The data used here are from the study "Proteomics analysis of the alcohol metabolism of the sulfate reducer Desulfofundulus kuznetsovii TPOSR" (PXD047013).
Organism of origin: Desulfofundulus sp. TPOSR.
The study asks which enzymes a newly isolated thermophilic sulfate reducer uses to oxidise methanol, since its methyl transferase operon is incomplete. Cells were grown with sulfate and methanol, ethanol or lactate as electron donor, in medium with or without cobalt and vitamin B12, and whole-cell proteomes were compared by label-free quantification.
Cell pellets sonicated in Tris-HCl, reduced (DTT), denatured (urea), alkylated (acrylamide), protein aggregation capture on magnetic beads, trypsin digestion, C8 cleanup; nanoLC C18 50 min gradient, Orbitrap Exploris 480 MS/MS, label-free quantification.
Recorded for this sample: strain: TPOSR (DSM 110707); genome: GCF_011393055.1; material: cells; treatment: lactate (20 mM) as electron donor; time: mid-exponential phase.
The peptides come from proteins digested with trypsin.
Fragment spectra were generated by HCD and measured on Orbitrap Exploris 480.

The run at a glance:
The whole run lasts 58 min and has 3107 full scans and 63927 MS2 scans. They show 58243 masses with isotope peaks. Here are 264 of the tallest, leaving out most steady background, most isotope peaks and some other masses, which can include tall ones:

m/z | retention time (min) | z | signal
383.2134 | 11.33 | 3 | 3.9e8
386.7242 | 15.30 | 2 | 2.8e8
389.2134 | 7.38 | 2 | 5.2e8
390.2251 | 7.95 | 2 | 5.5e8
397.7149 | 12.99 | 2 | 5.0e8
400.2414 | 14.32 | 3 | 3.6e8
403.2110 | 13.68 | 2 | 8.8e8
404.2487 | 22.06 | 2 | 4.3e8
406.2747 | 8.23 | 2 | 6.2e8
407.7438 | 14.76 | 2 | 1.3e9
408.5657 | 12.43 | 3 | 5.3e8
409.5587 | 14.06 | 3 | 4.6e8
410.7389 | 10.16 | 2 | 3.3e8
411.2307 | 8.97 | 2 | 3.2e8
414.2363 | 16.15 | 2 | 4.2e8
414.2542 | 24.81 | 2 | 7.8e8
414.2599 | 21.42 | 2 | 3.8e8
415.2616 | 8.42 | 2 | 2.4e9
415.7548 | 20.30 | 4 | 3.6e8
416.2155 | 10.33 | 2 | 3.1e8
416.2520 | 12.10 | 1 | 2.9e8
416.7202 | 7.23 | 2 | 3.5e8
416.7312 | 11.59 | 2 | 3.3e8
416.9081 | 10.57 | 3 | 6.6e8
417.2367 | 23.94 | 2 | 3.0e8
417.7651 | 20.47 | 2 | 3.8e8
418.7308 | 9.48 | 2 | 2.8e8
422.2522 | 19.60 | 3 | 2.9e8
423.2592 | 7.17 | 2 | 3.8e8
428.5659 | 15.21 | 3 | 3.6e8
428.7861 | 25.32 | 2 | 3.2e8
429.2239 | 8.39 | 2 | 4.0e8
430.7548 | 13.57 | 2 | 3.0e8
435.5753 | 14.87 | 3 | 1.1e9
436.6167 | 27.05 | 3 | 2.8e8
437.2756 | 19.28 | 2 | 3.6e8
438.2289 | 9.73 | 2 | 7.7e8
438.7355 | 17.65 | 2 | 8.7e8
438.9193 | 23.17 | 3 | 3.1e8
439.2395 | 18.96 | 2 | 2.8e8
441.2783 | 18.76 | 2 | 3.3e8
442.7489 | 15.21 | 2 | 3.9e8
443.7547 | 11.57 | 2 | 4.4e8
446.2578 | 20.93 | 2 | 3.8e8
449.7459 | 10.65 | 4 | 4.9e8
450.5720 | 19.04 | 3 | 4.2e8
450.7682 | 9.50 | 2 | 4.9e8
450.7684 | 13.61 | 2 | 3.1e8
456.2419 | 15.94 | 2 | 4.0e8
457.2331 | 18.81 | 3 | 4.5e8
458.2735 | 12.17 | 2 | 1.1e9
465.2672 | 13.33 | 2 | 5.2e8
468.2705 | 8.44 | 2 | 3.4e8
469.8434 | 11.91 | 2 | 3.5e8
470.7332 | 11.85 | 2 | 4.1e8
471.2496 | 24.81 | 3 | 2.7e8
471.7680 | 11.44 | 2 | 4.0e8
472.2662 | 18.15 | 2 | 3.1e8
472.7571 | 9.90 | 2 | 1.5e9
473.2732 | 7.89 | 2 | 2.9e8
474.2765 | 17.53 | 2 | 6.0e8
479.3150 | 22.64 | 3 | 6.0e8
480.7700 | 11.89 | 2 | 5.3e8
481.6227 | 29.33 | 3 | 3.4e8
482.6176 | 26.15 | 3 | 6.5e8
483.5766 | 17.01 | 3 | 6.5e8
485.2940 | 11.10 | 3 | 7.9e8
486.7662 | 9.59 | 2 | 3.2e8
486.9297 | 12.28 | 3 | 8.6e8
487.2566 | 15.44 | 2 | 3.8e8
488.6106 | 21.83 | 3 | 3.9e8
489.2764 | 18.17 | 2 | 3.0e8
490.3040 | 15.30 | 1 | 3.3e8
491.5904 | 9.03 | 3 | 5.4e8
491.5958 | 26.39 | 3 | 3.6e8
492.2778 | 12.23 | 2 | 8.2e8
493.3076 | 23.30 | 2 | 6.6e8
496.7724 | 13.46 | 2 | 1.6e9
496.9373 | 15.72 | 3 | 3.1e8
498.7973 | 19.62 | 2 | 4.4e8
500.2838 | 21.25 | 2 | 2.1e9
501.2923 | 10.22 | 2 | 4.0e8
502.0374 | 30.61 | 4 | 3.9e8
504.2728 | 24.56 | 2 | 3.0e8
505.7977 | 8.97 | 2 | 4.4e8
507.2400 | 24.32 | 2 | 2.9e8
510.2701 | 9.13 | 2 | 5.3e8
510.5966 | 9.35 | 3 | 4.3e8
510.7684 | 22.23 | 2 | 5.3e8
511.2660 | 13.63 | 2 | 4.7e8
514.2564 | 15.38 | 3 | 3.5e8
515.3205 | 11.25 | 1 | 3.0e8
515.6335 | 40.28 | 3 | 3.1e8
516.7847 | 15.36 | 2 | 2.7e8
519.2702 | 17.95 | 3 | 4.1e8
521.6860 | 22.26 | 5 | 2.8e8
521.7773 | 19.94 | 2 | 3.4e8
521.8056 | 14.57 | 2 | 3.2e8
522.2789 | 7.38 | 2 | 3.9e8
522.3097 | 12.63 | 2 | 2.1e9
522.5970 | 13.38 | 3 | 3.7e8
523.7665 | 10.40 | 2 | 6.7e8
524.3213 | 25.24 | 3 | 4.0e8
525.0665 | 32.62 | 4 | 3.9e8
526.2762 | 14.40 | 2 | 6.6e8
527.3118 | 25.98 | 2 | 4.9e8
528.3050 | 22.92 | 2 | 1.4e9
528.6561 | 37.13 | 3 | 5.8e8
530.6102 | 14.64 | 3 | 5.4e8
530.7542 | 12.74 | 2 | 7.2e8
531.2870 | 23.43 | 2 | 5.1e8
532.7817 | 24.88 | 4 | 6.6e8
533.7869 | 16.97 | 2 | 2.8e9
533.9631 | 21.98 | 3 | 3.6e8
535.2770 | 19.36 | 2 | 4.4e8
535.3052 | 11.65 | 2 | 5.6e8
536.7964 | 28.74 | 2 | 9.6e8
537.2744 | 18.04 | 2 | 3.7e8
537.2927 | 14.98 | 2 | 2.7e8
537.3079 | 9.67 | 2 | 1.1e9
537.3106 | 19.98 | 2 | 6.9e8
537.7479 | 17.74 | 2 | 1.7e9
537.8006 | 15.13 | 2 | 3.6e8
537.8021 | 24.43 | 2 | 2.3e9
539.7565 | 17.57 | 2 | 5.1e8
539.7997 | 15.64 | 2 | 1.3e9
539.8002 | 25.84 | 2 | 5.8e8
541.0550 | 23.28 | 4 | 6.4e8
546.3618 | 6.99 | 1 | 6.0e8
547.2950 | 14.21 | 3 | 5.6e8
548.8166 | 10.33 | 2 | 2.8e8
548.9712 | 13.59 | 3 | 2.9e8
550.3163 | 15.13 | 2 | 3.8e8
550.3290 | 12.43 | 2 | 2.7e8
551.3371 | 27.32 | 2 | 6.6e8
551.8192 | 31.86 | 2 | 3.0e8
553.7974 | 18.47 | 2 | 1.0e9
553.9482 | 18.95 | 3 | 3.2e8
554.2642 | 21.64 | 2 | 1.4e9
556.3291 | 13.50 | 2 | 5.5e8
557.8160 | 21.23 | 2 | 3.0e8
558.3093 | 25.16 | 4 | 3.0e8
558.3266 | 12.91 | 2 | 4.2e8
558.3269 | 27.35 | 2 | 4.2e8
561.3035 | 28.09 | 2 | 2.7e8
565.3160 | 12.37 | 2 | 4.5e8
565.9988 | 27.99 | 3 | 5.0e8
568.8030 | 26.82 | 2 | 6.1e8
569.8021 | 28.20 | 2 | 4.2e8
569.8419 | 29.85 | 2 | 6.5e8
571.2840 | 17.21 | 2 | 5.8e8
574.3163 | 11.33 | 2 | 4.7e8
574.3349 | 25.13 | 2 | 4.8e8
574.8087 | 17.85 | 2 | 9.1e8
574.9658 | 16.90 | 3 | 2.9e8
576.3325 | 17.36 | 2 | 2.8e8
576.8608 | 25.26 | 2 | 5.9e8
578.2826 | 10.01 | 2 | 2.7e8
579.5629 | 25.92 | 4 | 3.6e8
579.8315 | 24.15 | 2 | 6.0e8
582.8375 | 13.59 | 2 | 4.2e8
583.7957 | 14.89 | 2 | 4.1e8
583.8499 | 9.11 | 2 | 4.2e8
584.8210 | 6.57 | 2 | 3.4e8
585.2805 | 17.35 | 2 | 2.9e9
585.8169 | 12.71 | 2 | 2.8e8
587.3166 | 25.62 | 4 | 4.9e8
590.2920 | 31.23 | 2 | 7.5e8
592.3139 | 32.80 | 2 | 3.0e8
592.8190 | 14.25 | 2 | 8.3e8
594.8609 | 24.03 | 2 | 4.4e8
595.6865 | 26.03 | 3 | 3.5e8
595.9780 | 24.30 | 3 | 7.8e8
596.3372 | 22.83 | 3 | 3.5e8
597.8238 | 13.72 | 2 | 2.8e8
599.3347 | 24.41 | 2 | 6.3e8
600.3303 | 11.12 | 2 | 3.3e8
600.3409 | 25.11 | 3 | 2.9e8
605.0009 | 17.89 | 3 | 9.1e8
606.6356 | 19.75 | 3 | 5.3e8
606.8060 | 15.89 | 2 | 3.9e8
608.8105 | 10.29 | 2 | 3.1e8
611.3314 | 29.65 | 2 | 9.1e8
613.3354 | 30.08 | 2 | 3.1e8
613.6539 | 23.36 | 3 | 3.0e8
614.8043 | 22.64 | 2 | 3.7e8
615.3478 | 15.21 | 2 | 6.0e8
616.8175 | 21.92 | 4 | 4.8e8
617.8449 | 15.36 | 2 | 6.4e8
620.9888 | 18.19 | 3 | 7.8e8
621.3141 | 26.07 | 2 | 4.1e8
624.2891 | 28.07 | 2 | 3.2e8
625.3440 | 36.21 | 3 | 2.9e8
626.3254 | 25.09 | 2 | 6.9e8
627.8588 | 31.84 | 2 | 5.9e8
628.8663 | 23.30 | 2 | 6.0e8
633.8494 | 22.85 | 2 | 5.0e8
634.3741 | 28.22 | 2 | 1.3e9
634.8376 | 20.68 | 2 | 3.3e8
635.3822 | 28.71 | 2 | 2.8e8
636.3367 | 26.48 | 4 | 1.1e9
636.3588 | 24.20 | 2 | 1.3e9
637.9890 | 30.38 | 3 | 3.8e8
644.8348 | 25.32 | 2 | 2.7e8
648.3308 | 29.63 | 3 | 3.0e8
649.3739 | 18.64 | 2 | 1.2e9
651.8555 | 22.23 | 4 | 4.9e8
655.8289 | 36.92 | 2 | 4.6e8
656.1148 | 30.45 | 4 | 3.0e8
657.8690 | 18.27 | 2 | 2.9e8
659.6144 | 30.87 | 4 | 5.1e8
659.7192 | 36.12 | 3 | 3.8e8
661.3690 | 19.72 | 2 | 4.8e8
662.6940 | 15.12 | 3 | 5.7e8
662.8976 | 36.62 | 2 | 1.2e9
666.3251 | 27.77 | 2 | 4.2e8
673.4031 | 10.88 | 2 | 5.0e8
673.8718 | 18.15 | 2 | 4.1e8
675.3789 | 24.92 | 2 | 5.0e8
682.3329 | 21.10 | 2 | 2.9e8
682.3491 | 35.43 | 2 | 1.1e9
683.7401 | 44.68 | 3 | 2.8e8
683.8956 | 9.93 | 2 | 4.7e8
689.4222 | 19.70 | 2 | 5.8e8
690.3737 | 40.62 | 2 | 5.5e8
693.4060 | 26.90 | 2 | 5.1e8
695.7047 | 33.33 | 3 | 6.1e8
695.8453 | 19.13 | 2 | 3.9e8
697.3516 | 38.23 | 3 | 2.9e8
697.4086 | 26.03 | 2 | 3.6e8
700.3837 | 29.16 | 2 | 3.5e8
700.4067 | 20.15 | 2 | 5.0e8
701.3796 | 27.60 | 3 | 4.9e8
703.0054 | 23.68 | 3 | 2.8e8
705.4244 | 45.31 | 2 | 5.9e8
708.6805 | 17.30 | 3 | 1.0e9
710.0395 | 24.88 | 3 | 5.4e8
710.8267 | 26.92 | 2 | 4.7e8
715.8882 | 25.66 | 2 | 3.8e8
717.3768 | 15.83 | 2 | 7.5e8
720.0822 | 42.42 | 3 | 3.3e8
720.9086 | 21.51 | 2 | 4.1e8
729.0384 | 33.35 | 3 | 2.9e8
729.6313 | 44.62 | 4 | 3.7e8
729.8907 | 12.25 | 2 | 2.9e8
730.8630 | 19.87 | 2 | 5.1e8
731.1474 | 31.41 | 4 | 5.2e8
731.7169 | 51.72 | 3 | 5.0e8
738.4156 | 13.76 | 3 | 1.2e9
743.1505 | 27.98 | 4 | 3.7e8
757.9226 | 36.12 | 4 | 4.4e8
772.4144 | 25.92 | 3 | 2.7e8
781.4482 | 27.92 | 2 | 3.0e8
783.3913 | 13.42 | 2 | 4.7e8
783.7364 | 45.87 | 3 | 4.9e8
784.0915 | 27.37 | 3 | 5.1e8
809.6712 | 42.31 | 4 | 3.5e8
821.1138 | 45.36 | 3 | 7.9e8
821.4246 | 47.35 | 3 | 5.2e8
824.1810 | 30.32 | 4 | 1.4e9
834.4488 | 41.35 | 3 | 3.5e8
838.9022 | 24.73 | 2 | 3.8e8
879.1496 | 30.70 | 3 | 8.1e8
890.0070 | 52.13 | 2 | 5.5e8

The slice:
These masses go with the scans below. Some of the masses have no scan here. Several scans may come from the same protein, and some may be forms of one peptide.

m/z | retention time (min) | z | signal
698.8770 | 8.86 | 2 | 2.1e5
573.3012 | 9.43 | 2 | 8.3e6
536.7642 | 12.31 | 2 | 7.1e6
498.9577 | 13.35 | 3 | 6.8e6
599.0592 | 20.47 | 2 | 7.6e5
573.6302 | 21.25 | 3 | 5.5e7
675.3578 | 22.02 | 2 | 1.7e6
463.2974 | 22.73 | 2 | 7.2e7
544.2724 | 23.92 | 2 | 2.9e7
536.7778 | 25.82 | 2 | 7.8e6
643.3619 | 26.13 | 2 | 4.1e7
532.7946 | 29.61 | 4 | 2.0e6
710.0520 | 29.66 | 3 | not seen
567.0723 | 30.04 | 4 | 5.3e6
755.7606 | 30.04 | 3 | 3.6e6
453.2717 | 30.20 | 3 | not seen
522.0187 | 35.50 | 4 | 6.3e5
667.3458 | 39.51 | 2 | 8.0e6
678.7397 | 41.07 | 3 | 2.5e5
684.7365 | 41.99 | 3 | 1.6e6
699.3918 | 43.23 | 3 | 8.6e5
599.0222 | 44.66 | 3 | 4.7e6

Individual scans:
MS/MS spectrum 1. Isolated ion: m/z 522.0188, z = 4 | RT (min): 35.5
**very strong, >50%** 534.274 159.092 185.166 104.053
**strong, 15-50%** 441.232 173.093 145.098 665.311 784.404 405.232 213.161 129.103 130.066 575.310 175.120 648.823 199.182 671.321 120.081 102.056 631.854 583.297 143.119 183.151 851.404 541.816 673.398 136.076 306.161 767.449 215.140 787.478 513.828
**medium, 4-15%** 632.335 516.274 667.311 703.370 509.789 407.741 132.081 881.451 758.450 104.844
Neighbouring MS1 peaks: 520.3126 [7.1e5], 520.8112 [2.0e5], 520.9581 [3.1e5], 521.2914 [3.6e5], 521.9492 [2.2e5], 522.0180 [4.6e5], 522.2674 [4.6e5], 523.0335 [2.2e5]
Possible identities:
  VISPHKVSWAEWMEVMR [good]
Annotation:
- 102.056: immonium E
- 104.053: immonium M
- 159.092: immonium W
- 175.120: y1
- 185.166: a2
- 213.161: b2
- 306.161: y2
- 405.232: y3
- 534.274: y4
- 665.311: y5
- 851.404: y6
- 881.451: b15-H2O 2+

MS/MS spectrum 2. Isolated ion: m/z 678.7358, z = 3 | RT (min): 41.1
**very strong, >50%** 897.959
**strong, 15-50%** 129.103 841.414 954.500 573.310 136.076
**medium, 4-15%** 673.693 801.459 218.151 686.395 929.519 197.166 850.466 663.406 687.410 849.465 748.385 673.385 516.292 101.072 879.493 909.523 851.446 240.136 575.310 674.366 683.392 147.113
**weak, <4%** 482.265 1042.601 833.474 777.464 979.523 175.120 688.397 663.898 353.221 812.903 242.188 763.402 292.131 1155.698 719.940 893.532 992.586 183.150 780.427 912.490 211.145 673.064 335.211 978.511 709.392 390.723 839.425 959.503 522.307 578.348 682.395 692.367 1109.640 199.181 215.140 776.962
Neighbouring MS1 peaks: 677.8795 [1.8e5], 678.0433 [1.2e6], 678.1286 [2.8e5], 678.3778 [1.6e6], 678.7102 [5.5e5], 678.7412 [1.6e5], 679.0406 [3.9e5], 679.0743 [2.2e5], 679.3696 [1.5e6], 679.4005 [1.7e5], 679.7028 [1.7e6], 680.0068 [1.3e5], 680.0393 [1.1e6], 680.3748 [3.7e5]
Possible identities:
  (-18.01)-EKLENLAVLLQGALRADAK [speculative]
Annotation:
- 101.072: immonium Q
- 129.103: y1-H2O
- 147.113: y1
- 218.151: y2
- 240.136: b2
- 335.211: b3-H2O
- 353.221: b3
- 390.723: b7 2+
- 482.265: b4
- 578.348: y11 2+
- 663.406: y13 2+
- 673.064: p-NH3 3+
- 692.367: b6-NH3
- 709.392: b6
- 719.940: y14 2+
- 763.402: b7-NH3
- 776.962: y15 2+
- 777.464: y15 2+ isotope
- 780.427: b7
- 801.459: y8
- 879.493: b8
- 912.490: y9-NH3
- 929.519: y9
- 992.586: b9
- 1042.601: y10
- 1155.698: y11

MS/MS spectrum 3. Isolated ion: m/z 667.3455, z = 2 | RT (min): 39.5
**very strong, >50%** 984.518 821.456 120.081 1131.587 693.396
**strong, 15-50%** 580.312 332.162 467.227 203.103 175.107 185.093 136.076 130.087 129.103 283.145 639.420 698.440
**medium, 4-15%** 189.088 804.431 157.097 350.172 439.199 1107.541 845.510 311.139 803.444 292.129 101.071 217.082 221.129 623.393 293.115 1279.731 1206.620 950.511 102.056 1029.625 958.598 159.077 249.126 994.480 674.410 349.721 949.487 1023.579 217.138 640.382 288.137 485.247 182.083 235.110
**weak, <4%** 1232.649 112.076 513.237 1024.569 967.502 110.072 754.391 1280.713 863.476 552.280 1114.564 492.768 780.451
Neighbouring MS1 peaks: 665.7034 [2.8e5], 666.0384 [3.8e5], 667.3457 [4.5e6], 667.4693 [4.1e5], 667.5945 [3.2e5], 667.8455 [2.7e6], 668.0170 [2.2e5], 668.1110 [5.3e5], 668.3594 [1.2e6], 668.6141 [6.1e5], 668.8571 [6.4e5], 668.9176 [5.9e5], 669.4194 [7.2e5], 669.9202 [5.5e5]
Possible identities:
  TTFYQIIREY [firm]
Annotation:
- 101.071: immonium Q
- 102.056: immonium E
- 120.081: immonium F
- 136.076: immonium Y
- 175.107: a2
- 182.083: y1
- 185.093: b2-H2O
- 203.103: b2
- 221.129: internal TF-CO
- 249.126: internal TF
- 283.145: internal FY-CO
- 292.129: internal YQ
- 293.115: y2-H2O
- 311.139: internal FY
- 332.162: b3-H2O
- 350.172: b3
- 439.199: internal FYQ
- 467.227: y3
- 492.768: y7 2+
- 513.237: b4
- 552.280: internal FYQI
- 580.312: y4
- 693.396: y5
- 803.444: y6-H2O
- 804.431: y6-NH3
- 821.456: y6
- 967.502: y7-NH3
- 984.518: y7
- 1114.564: y8-NH3
- 1131.587: y8
- 1232.649: y9

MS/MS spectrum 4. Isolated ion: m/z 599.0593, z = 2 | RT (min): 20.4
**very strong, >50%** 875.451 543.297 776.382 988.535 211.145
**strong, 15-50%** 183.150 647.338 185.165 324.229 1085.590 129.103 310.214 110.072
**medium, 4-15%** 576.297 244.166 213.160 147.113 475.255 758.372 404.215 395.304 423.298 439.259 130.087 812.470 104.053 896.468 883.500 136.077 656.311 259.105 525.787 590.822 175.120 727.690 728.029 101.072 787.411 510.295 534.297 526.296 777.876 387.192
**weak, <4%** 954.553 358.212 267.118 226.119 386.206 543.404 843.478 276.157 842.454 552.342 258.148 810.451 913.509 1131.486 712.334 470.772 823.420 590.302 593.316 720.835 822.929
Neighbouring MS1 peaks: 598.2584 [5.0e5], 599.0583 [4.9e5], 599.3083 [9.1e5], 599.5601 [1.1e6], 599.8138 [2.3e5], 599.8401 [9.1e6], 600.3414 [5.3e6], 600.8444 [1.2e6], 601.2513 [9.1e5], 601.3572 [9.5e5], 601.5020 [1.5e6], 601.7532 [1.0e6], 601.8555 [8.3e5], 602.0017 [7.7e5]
Possible identities: unknown
A peptide near this m/z would explain some peaks: LPLVEATAQEK/2 at m/z 599.84, with y1 147.113, b2 211.145, y2 276.157, b3 324.229, y3 404.215, b4 423.298, b5 552.342, y5 576.297, y6 647.338, y7 776.382, y8 875.451, y9 988.535, y10 1085.590

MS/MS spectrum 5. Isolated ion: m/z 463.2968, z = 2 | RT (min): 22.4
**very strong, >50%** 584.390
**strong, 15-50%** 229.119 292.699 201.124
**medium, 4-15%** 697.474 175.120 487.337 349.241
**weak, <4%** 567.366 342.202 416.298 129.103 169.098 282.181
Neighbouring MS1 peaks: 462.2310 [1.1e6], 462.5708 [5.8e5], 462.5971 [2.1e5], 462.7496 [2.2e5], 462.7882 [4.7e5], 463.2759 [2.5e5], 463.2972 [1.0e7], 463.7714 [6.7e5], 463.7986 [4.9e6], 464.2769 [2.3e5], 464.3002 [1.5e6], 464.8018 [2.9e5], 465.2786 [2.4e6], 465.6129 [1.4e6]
Possible identities:
  DLIPALKR [firm]
Annotation:
- 169.098: internal PA
- 175.120: y1
- 201.124: a2
- 229.119: b2
- 282.181: internal IPA
- 292.699: y5 2+
- 342.202: b3
- 349.241: y6 2+
- 416.298: y3
- 487.337: y4
- 567.366: y5-NH3
- 584.390: y5
- 697.474: y6

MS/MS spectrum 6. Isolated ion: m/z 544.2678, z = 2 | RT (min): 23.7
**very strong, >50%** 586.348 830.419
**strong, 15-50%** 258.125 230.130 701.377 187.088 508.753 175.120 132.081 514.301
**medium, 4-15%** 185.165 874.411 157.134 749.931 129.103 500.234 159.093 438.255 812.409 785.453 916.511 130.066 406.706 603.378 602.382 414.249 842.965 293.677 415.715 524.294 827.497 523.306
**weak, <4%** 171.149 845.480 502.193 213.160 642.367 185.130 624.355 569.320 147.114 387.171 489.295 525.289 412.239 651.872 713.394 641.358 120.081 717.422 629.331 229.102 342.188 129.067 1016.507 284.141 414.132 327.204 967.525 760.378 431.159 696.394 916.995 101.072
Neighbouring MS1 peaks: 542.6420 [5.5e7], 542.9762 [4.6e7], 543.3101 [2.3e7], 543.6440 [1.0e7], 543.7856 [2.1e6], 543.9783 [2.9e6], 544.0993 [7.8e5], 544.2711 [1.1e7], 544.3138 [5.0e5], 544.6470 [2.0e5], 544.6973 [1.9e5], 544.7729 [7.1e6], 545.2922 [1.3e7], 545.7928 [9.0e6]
Possible identities: unassigned

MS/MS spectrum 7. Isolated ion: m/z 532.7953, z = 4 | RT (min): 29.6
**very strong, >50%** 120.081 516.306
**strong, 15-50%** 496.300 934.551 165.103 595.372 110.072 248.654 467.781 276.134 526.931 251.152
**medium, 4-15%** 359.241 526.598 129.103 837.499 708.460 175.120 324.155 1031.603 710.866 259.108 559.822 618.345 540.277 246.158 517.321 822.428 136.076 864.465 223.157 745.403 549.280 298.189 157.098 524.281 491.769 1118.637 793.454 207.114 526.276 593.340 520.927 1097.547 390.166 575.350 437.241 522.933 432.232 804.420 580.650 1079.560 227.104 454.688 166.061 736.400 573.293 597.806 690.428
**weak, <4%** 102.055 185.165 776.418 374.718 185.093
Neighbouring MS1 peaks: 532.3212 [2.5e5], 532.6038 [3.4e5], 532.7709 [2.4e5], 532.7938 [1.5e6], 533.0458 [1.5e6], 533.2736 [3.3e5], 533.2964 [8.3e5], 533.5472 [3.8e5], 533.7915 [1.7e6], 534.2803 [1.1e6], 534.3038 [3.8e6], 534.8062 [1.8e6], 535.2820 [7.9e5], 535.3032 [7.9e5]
Possible identities:
  FQIHIHSFSPPEIVHIAR [firm]
Annotation:
- 102.055: immonium E
- 110.072: immonium H
- 120.081: immonium F
- 157.098: internal SP-CO
- 175.120: y1
- 185.093: internal SP
- 223.157: internal IH-CO
- 227.104: internal PE
- 246.158: y2
- 248.654: y4 2+
- 251.152: internal IH
- 259.108: b2-NH3
- 276.134: b2
- 298.189: y5 2+
- 324.155: internal PPE
- 359.241: y3
- 432.232: b7 2+
- 437.241: internal PPEI
- 467.781: y8 2+
- 496.300: y4
- 516.306: y9 2+
- 526.276: b4
- 540.277: b9-H2O 2+
- 549.280: b9 2+
- 559.822: y10 2+
- 580.650: y15 3+
- 595.372: y5
- 597.806: b10 2+
- 618.345: y16 3+
- 708.460: y6
- 710.866: b12 2+
- 736.400: y13-H2O 2+
- 745.403: y13 2+
- 776.418: b6
- 837.499: y7
- 934.551: y8
- 1031.603: y9
- 1079.560: b9-H2O
- 1097.547: b9
- 1118.637: y10

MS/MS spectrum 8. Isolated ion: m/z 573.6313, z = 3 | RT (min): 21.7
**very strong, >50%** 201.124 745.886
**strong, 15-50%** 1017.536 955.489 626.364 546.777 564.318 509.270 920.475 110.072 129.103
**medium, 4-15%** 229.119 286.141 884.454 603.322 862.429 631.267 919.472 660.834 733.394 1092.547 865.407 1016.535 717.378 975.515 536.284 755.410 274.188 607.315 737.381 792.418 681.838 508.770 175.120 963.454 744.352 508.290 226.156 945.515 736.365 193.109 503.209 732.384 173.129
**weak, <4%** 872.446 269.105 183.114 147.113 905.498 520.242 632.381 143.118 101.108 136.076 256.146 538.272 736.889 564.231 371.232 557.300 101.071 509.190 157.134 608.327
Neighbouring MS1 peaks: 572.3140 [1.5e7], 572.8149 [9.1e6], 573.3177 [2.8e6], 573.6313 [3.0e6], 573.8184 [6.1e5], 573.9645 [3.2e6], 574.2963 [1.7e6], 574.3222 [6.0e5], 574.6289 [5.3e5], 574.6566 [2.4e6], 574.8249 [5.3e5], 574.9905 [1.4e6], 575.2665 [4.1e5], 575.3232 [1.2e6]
Possible identities: no reliable match

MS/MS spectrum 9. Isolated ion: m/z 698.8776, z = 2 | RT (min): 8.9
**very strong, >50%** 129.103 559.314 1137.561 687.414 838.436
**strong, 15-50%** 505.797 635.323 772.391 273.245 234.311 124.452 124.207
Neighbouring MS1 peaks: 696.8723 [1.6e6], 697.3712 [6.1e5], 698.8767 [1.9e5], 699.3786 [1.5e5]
Possible identities:
  KDSEIHKPSDLK [good]
Annotation:
- 129.103: y1-H2O
- 559.314: y5
- 687.414: y6
- 838.436: b7
- 1137.561: b10

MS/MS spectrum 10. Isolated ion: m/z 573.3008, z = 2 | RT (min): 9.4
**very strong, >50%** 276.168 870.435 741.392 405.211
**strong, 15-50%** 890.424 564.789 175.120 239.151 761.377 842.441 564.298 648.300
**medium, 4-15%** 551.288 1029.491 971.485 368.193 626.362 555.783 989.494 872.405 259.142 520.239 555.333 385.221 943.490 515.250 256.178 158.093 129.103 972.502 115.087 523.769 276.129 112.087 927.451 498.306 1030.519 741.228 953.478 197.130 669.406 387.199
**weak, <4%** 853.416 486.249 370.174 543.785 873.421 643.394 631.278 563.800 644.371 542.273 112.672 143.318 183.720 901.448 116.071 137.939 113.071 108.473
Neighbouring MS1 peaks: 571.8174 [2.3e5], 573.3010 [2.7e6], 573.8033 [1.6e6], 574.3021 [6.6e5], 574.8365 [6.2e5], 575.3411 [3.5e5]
Possible identities:
  VRELQDETR [firm]
Annotation:
- 112.087: immonium R-NH3
- 158.093: y1-NH3
- 175.120: y1
- 239.151: b2-NH3
- 256.178: b2
- 259.142: y2-NH3
- 276.168: y2
- 368.193: b3-NH3
- 385.221: b3
- 387.199: y3-H2O
- 405.211: y3
- 486.249: b8 2+
- 498.306: b4
- 515.250: y8-NH3 2+
- 520.239: y4
- 523.769: y8 2+
- 564.298: p-H2O 2+
- 564.789: p-NH3 2+
- 626.362: b5
- 648.300: y5
- 741.392: b6
- 761.377: y6
- 842.441: a7
- 853.416: b7-NH3
- 870.435: b7
- 890.424: y7
- 943.490: a8
- 953.478: b8-H2O
- 971.485: b8

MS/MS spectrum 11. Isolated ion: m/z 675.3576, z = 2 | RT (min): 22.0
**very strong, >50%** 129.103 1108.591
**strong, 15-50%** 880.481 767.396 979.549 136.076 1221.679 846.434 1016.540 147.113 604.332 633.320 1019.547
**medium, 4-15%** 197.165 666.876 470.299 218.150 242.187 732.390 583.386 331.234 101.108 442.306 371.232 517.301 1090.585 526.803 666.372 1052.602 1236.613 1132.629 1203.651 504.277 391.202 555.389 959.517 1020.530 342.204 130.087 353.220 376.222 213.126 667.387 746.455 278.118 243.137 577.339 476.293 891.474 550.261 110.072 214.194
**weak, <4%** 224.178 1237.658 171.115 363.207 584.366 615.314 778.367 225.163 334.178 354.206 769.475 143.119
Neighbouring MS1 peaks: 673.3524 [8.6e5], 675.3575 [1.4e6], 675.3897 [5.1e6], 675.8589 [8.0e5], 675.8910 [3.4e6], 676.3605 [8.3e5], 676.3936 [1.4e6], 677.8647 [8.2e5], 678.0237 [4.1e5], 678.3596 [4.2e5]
Possible identities:
  LGYGLNVEQTQK [firm]
Annotation:
- 101.108: immonium K
- 129.103: y1-H2O
- 130.087: y1-NH3
- 136.076: immonium Y
- 143.119: a2
- 147.113: y1
- 171.115: b2
- 334.178: b3
- 376.222: y3
- 391.202: b4
- 504.277: b5
- 615.314: y5-H2O
- 633.320: y5
- 732.390: y6
- 846.434: b8
- 959.517: y8
- 1016.540: y9
- 1236.613: y11
Apparently also in the isolation window: KIEVIYSGELAK/2 at m/z 675.39, with y2 218.150, b2 242.187, y3 331.234, b3 371.232, b4 470.299, y5 517.301, b5 583.386, y6 604.332, y7 767.396, y8 880.481, y9 979.549, b9 1019.547, y10 1108.591, b10 1132.629, y11 1221.679

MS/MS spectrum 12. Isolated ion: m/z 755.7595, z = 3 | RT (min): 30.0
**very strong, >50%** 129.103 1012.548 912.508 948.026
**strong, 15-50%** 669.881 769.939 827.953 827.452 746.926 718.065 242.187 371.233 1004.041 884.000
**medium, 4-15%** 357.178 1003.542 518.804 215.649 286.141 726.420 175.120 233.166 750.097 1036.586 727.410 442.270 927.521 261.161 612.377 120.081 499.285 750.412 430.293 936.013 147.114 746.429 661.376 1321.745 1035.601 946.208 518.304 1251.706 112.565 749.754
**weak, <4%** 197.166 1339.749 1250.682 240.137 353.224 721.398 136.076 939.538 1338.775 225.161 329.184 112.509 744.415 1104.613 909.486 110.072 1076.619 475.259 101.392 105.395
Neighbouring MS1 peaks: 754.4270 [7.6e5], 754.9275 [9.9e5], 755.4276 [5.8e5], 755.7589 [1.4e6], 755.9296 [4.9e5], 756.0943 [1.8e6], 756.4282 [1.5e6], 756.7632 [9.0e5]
Possible identities:
  LKEAGLDSLPGGGAEILVDRVR [good]
Annotation:
- 175.120: y1
- 215.649: y3 2+
- 225.161: b2-NH3
- 242.187: b2
- 286.141: internal GLD
- 329.184: internal KEA
- 353.224: b3-H2O
- 357.178: internal AGLD
- 371.233: b3
- 430.293: y3
- 442.270: b4
- 499.285: b5
- 612.377: b6
- 661.376: y13-NH3 2+
- 669.881: y13 2+
- 718.065: y21 3+
- 726.420: y14 2+
- 727.410: b7
- 749.754: p-H2O 3+
- 750.097: p-NH3 3+
- 769.939: y15 2+
- 827.452: y16 2+
- 827.953: y16 2+ isotope
- 884.000: y17 2+
- 909.486: b19-H2O 2+
- 912.508: y18 2+
- 927.521: b9
- 948.026: y19 2+
- 1003.542: y20-H2O 2+
- 1004.041: y20-NH3 2+
- 1012.548: y20 2+
- 1321.745: y13-NH3
- 1338.775: y13

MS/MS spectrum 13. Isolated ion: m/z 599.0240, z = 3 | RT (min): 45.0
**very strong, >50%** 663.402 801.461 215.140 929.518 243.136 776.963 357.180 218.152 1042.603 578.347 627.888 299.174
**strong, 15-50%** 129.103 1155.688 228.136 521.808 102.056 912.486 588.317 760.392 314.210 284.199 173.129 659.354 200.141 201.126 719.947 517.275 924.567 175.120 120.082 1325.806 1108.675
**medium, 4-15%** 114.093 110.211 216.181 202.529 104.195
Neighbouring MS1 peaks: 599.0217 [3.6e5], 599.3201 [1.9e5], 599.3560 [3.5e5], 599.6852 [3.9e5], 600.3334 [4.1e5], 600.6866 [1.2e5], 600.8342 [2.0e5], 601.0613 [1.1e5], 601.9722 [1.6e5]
Possible identities:
  LENLAVLLQGALRADAK [firm]
Annotation:
- 102.056: immonium E
- 129.103: y1-H2O
- 200.141: y2-H2O
- 201.126: y2-NH3
- 215.140: a2
- 218.152: y2
- 228.136: internal NL
- 243.136: b2
- 284.199: internal LAV
- 299.174: internal NLA
- 357.180: b3
- 521.808: y10 2+
- 578.347: y11 2+
- 627.888: y12 2+
- 663.402: y13 2+
- 719.947: y14 2+
- 776.963: y15 2+
- 801.461: y8
- 912.486: y9-NH3
- 929.518: y9
- 1042.603: y10
- 1155.688: y11
- 1325.806: y13

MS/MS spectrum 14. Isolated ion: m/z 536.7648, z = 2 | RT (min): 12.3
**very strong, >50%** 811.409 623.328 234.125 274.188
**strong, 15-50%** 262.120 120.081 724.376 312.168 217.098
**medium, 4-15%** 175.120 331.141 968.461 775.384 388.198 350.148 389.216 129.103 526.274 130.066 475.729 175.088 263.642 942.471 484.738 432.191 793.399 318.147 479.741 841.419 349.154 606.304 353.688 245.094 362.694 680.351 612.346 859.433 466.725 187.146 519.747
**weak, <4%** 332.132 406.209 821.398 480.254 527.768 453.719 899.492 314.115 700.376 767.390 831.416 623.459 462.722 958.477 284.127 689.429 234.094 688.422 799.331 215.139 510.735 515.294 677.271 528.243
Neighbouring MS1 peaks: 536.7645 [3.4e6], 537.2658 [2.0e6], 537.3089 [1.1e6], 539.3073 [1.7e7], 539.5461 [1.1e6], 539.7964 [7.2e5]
Possible identities:
  NFSTPHDVR [firm]
Annotation:
- 120.081: immonium F
- 175.120: y1
- 234.125: a2
- 245.094: b2-NH3
- 262.120: b2
- 263.642: y4 2+
- 274.188: y2
- 312.168: y5 2+
- 331.141: b3-H2O
- 349.154: b3
- 350.148: internal PHD
- 353.688: y6-H2O 2+
- 362.694: y6 2+
- 389.216: y3
- 406.209: y7 2+
- 432.191: b4-H2O
- 479.741: y8 2+
- 526.274: y4
- 606.304: y5-NH3
- 623.328: y5
- 724.376: y6
- 793.399: y7-H2O
- 811.409: y7
- 958.477: y8

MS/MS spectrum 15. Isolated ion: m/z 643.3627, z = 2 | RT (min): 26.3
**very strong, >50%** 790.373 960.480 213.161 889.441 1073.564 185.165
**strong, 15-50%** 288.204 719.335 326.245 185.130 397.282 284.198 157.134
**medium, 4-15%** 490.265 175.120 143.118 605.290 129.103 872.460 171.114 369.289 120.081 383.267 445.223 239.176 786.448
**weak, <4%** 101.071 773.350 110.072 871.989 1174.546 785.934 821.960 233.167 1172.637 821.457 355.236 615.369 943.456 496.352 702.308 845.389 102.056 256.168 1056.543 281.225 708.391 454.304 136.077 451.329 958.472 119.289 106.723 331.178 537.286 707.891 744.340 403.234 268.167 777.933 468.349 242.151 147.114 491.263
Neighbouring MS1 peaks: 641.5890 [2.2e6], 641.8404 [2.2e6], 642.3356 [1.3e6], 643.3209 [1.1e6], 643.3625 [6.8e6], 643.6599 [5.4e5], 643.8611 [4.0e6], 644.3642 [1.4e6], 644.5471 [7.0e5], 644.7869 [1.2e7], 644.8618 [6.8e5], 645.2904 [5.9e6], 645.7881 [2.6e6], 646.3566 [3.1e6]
Possible identities:
  LVLAVANDSDIR [firm]
Annotation:
- 143.118: internal AV-CO
- 157.134: internal LA-CO
- 171.114: internal AV
- 175.120: y1
- 185.130: internal LA
- 185.165: a2
- 213.161: b2
- 242.151: internal AVA
- 284.198: internal VLA
- 288.204: y2
- 326.245: b3
- 355.236: internal LAVA
- 369.289: a4
- 383.267: internal VLAV
- 397.282: b4
- 403.234: y3
- 445.223: y8 2+
- 490.265: y4
- 496.352: b5
- 537.286: y10 2+
- 605.290: y5
- 702.308: y6-NH3
- 719.335: y6
- 773.350: y7-NH3
- 790.373: y7
- 889.441: y8
- 943.456: y9-NH3
- 960.480: y9
- 1056.543: y10-NH3
- 1073.564: y10
- 1172.637: y11

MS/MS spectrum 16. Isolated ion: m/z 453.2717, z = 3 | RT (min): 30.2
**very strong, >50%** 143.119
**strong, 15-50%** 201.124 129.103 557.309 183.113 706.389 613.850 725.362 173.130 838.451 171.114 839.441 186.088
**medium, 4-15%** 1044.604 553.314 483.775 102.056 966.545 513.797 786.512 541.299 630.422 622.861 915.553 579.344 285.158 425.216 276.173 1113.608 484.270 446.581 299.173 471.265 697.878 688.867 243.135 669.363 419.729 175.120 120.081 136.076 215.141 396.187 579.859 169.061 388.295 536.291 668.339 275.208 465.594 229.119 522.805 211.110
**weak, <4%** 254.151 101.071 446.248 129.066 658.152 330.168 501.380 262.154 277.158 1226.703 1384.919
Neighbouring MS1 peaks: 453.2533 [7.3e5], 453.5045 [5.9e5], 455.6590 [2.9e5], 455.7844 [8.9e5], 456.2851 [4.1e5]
Possible identities:
  LSLEEGVEILKK [firm]
Annotation:
- 102.056: immonium E
- 129.103: y1-H2O
- 173.130: a2
- 183.113: b2-H2O
- 201.124: b2
- 275.208: y2
- 330.168: internal SLE
- 388.295: y3
- 501.380: y4
- 513.797: y9-H2O 2+
- 522.805: y9 2+
- 579.344: y10 2+
- 613.850: y11-H2O 2+
- 622.861: y11 2+
- 630.422: y5
- 786.512: y7
- 915.553: y8
- 1044.604: y9
- 1226.703: y11-H2O

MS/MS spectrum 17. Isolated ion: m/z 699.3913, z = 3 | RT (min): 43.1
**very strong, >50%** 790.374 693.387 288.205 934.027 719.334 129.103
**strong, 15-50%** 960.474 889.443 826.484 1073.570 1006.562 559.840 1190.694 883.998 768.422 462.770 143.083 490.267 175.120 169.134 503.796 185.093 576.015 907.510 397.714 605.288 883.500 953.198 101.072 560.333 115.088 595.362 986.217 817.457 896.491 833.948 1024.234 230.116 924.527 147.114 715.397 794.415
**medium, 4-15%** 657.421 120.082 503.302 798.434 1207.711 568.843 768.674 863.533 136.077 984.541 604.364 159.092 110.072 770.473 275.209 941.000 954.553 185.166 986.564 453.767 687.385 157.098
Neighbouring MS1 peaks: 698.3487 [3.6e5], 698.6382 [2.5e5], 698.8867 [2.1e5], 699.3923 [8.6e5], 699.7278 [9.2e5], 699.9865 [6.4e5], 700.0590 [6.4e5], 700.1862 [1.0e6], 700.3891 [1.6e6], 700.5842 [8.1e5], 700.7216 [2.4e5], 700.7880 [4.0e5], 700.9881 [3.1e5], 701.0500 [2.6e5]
Relative to scan 15, the neutral mass is about 810.44 Da heavier. Shared peaks include scan 15's y2, y4, y5, y6, y7, y8, y9 and y10. Moved by the same mass: scan 15's b4 to 1207.711 (b11 here).
Possible identities:
  QTTNPIRLVLAVANDSDIR [firm]
Annotation:
- 101.072: a1
- 175.120: y1
- 230.116: b2
- 288.205: y2
- 397.714: b7-NH3 2+
- 453.767: b8-H2O 2+
- 462.770: b8 2+
- 490.267: y4
- 503.302: b9-H2O 2+
- 503.796: b9-NH3 2+
- 559.840: b10-H2O 2+
- 560.333: b10-NH3 2+
- 568.843: b10 2+
- 595.362: b11-H2O 2+
- 604.364: b11 2+
- 605.288: y5
- 693.387: p-H2O 3+
- 719.334: y6
- 790.374: y7
- 794.415: b7-NH3
- 817.457: y15-H2O 2+
- 826.484: y15 2+
- 883.500: y16 2+
- 883.998: y16 2+ isotope
- 889.443: y8
- 907.510: b8-NH3
- 924.527: b8
- 934.027: y17 2+
- 960.474: y9
- 984.541: y18 2+
- 1006.562: b9-NH3
- 1073.570: y10
- 1190.694: b11-NH3
- 1207.711: b11

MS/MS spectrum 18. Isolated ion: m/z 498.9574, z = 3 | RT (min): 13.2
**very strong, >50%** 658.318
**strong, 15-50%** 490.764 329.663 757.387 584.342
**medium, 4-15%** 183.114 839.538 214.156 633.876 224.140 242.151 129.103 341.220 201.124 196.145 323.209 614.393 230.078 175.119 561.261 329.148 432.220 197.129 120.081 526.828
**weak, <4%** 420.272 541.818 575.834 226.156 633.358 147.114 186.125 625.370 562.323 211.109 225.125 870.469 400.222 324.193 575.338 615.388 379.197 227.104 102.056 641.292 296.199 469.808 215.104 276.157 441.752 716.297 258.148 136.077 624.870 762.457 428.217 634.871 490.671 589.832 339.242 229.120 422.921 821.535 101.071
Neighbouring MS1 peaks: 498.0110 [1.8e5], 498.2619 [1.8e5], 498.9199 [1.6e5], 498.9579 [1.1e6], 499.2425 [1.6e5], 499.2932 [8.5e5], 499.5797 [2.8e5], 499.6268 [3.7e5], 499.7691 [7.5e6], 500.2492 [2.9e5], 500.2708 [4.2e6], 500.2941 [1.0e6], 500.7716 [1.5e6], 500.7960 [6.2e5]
Possible identities:
  EVVDNVPKPIKEK [firm]
Annotation:
- 102.056: a1
- 129.103: y1-H2O
- 147.114: y1
- 201.124: a2
- 211.109: b2-H2O
- 229.120: b2
- 258.148: y2-H2O
- 276.157: y2
- 420.272: y7 2+
- 422.921: y11 3+
- 469.808: y8 2+
- 526.828: y9 2+
- 575.338: y10-H2O 2+
- 575.834: y10-NH3 2+
- 584.342: y10 2+
- 614.393: y5
- 624.870: y11-H2O 2+
- 625.370: y11-NH3 2+
- 633.876: y11 2+
- 821.535: y7-H2O
- 839.538: y7

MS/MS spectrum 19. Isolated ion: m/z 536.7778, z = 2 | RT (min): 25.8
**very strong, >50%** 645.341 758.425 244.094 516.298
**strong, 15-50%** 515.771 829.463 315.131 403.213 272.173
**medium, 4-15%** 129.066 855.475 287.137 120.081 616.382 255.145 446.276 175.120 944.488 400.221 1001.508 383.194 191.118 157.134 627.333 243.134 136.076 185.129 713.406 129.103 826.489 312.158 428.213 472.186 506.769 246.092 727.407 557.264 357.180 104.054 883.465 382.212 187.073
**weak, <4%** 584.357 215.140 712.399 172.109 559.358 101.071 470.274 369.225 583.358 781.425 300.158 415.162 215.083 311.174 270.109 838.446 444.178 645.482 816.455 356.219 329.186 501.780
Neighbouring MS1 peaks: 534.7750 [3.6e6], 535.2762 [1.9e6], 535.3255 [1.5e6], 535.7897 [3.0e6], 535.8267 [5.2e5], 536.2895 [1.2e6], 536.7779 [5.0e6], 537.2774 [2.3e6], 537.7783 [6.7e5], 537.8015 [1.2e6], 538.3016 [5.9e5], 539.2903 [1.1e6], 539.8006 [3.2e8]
Possible identities: no confident match

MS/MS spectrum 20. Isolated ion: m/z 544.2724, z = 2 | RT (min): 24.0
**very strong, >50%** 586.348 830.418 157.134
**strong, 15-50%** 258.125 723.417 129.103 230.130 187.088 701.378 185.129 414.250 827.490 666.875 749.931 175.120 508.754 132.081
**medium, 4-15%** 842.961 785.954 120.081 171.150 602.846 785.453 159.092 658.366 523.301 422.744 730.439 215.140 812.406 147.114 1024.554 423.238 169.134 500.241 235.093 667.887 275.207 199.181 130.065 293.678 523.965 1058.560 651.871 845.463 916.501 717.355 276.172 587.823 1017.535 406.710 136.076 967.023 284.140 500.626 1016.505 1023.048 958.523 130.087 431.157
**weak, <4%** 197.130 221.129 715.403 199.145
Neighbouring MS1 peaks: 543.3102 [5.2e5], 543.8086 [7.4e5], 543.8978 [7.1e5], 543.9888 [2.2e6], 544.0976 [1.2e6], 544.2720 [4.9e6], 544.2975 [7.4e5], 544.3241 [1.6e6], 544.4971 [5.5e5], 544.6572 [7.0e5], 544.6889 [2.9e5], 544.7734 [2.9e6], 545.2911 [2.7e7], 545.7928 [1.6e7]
Possible identities: no confident match

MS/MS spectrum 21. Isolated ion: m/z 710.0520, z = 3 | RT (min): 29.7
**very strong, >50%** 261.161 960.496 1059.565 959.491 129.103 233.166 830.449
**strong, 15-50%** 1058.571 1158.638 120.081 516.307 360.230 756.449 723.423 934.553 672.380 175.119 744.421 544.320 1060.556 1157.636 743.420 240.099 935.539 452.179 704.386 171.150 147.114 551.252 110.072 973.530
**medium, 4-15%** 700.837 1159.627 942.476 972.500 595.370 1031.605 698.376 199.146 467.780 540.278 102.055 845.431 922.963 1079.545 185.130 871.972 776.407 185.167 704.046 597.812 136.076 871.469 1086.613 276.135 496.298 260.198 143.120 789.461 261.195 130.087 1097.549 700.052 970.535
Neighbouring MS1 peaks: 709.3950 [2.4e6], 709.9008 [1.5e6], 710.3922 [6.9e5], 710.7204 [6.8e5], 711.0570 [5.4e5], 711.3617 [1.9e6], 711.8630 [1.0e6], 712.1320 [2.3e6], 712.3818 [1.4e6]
The same neutral mass as scan 7, at another charge and at about the same time. Recurring here: that scan's b10 2+, y1, y4, y5, y8, y8 2+, y9 and y9 2+.
Possible identities:
  FQIHIHSFSPPEIVHIAR [good]
Annotation:
- 102.055: immonium E
- 110.072: immonium H
- 120.081: immonium F
- 175.119: y1
- 276.135: b2
- 467.780: y8 2+
- 496.298: y4
- 516.307: y9 2+
- 540.278: b9-H2O 2+
- 595.370: y5
- 597.812: b10 2+
- 704.046: p-H2O 3+
- 704.386: p-NH3 3+
- 845.431: b7-H2O
- 934.553: y8
- 1031.605: y9
- 1079.545: b9-H2O
- 1097.549: b9

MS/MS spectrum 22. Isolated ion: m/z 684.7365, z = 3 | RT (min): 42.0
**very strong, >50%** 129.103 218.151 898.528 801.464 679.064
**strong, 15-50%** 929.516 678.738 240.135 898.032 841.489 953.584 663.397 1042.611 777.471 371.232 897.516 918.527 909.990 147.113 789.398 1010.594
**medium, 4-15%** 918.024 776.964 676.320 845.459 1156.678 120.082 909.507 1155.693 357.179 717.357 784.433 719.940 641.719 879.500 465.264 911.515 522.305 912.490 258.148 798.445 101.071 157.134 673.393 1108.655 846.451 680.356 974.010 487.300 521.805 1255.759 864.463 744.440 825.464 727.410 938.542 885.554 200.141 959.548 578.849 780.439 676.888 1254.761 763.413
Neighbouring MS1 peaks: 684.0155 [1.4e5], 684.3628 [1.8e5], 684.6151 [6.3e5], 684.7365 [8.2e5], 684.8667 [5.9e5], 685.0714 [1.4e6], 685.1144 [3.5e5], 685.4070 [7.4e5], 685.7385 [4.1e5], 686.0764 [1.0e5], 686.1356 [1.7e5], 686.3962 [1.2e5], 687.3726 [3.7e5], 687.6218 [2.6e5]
Compared with scan 13, the neutral mass is about 257.14 Da heavier. Recurring here: that scan's y8, y9, y10, y10 2+, y11, y13 2+, y14 2+ and y15 2+.
Possible identities:
  EKLENLAVLLQGALRADAK [firm]
Annotation:
- 101.071: immonium Q
- 129.103: y1-H2O
- 147.113: y1
- 200.141: y2-H2O
- 218.151: y2
- 240.135: b2-H2O
- 258.148: b2
- 357.179: internal LEN
- 371.232: b3
- 465.264: y9 2+
- 521.805: y10 2+
- 522.305: y10 2+ isotope
- 641.719: y18 3+
- 663.397: y13 2+
- 673.393: y6
- 678.738: p-H2O 3+
- 679.064: p-NH3 3+
- 719.940: y14 2+
- 727.410: b6
- 744.440: y7
- 776.964: y15 2+
- 777.471: y15 2+ isotope
- 780.439: b7-H2O
- 784.433: y8-NH3
- 798.445: b7
- 801.464: y8
- 841.489: y16 2+
- 879.500: b8-H2O
- 897.516: b8
- 898.032: y17 2+
- 898.528: y17 2+ isotope
- 909.507: b17-NH3 2+
- 911.515: y9-H2O
- 912.490: y9-NH3
- 918.024: b17 2+
- 918.527: b17 2+ isotope
- 929.516: y9
- 953.584: y18-NH3 2+
- 1010.594: b9
- 1042.611: y10
- 1155.693: y11
- 1254.761: y12
- 1255.759: y12 isotope

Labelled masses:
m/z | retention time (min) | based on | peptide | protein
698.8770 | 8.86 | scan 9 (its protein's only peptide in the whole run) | KDSEIHKPSDLK | NitT/TauT family transport system substrate-binding protein (A0A1M6HXH6) (rests on one peptide)
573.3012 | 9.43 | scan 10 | VRELQDETR | mqnC
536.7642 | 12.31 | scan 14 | NFSTPHDVR | RNA polymerase, sigma 54 subunit, RpoN/SigL (A0A1M6C491)
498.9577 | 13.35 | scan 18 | EVVDNVPKPIKEK | rplL
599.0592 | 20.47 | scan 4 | unknown | -
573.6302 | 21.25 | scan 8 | unknown | -
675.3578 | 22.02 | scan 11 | LGYGLNVEQTQK | RNA polymerase, sigma 54 subunit, RpoN/SigL (A0A1M6C491)
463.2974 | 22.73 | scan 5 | DLIPALKR | hisG
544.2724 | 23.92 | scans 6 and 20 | unknown | -
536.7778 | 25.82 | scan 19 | unknown | -
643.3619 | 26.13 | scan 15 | LVLAVANDSDIR | hisG
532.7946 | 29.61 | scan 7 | FQIHIHSFSPPEIVHIAR | mqnC
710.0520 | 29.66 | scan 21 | FQIHIHSFSPPEIVHIAR | mqnC
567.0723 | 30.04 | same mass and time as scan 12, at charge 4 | LKEAGLDSLPGGGAEILVDRVR | mqnC
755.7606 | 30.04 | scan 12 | LKEAGLDSLPGGGAEILVDRVR | mqnC
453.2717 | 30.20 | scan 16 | LSLEEGVEILKK | mqnC
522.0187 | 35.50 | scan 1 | VISPHKVSWAEWMEVMR | mqnC
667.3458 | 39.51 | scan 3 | TTFYQIIREY | mqnC
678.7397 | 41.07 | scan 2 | (-18.01)-EKLENLAVLLQGALRADAK (only a guess) | hisG, if the peptide is right
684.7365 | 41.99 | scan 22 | EKLENLAVLLQGALRADAK | hisG
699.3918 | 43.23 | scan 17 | QTTNPIRLVLAVANDSDIR | hisG
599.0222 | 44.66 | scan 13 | LENLAVLLQGALRADAK | hisG

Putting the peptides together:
- Scans 1, 3, 7, 10, 12, 16 and 21: 6 peptides of Cyclic dehypoxanthine futalosine synthase (mqnC, A0A1M6J5X2, Desulfofundulus thermosubterraneus). These scans cover residues 13-24, 128-145, 158-179, 181-197, 228-236 and 342-351 of its 351 residues.
- Scans 5, 13, 15, 17 and 22: 5 peptides of ATP phosphoribosyltransferase (hisG, A0A1M6IHE6, Desulfofundulus thermosubterraneus). These scans cover residues 90-108, 199-217 and 266-273 of its 289 residues. Scan 2 may belong here too.
- Scans 11 and 14: 2 peptides of RNA polymerase, sigma 54 subunit, RpoN/SigL (SAMN02745219_00589, A0A1M6C491, Desulfofundulus thermosubterraneus). These scans cover residues 3-14 and 255-263 of its 471 residues.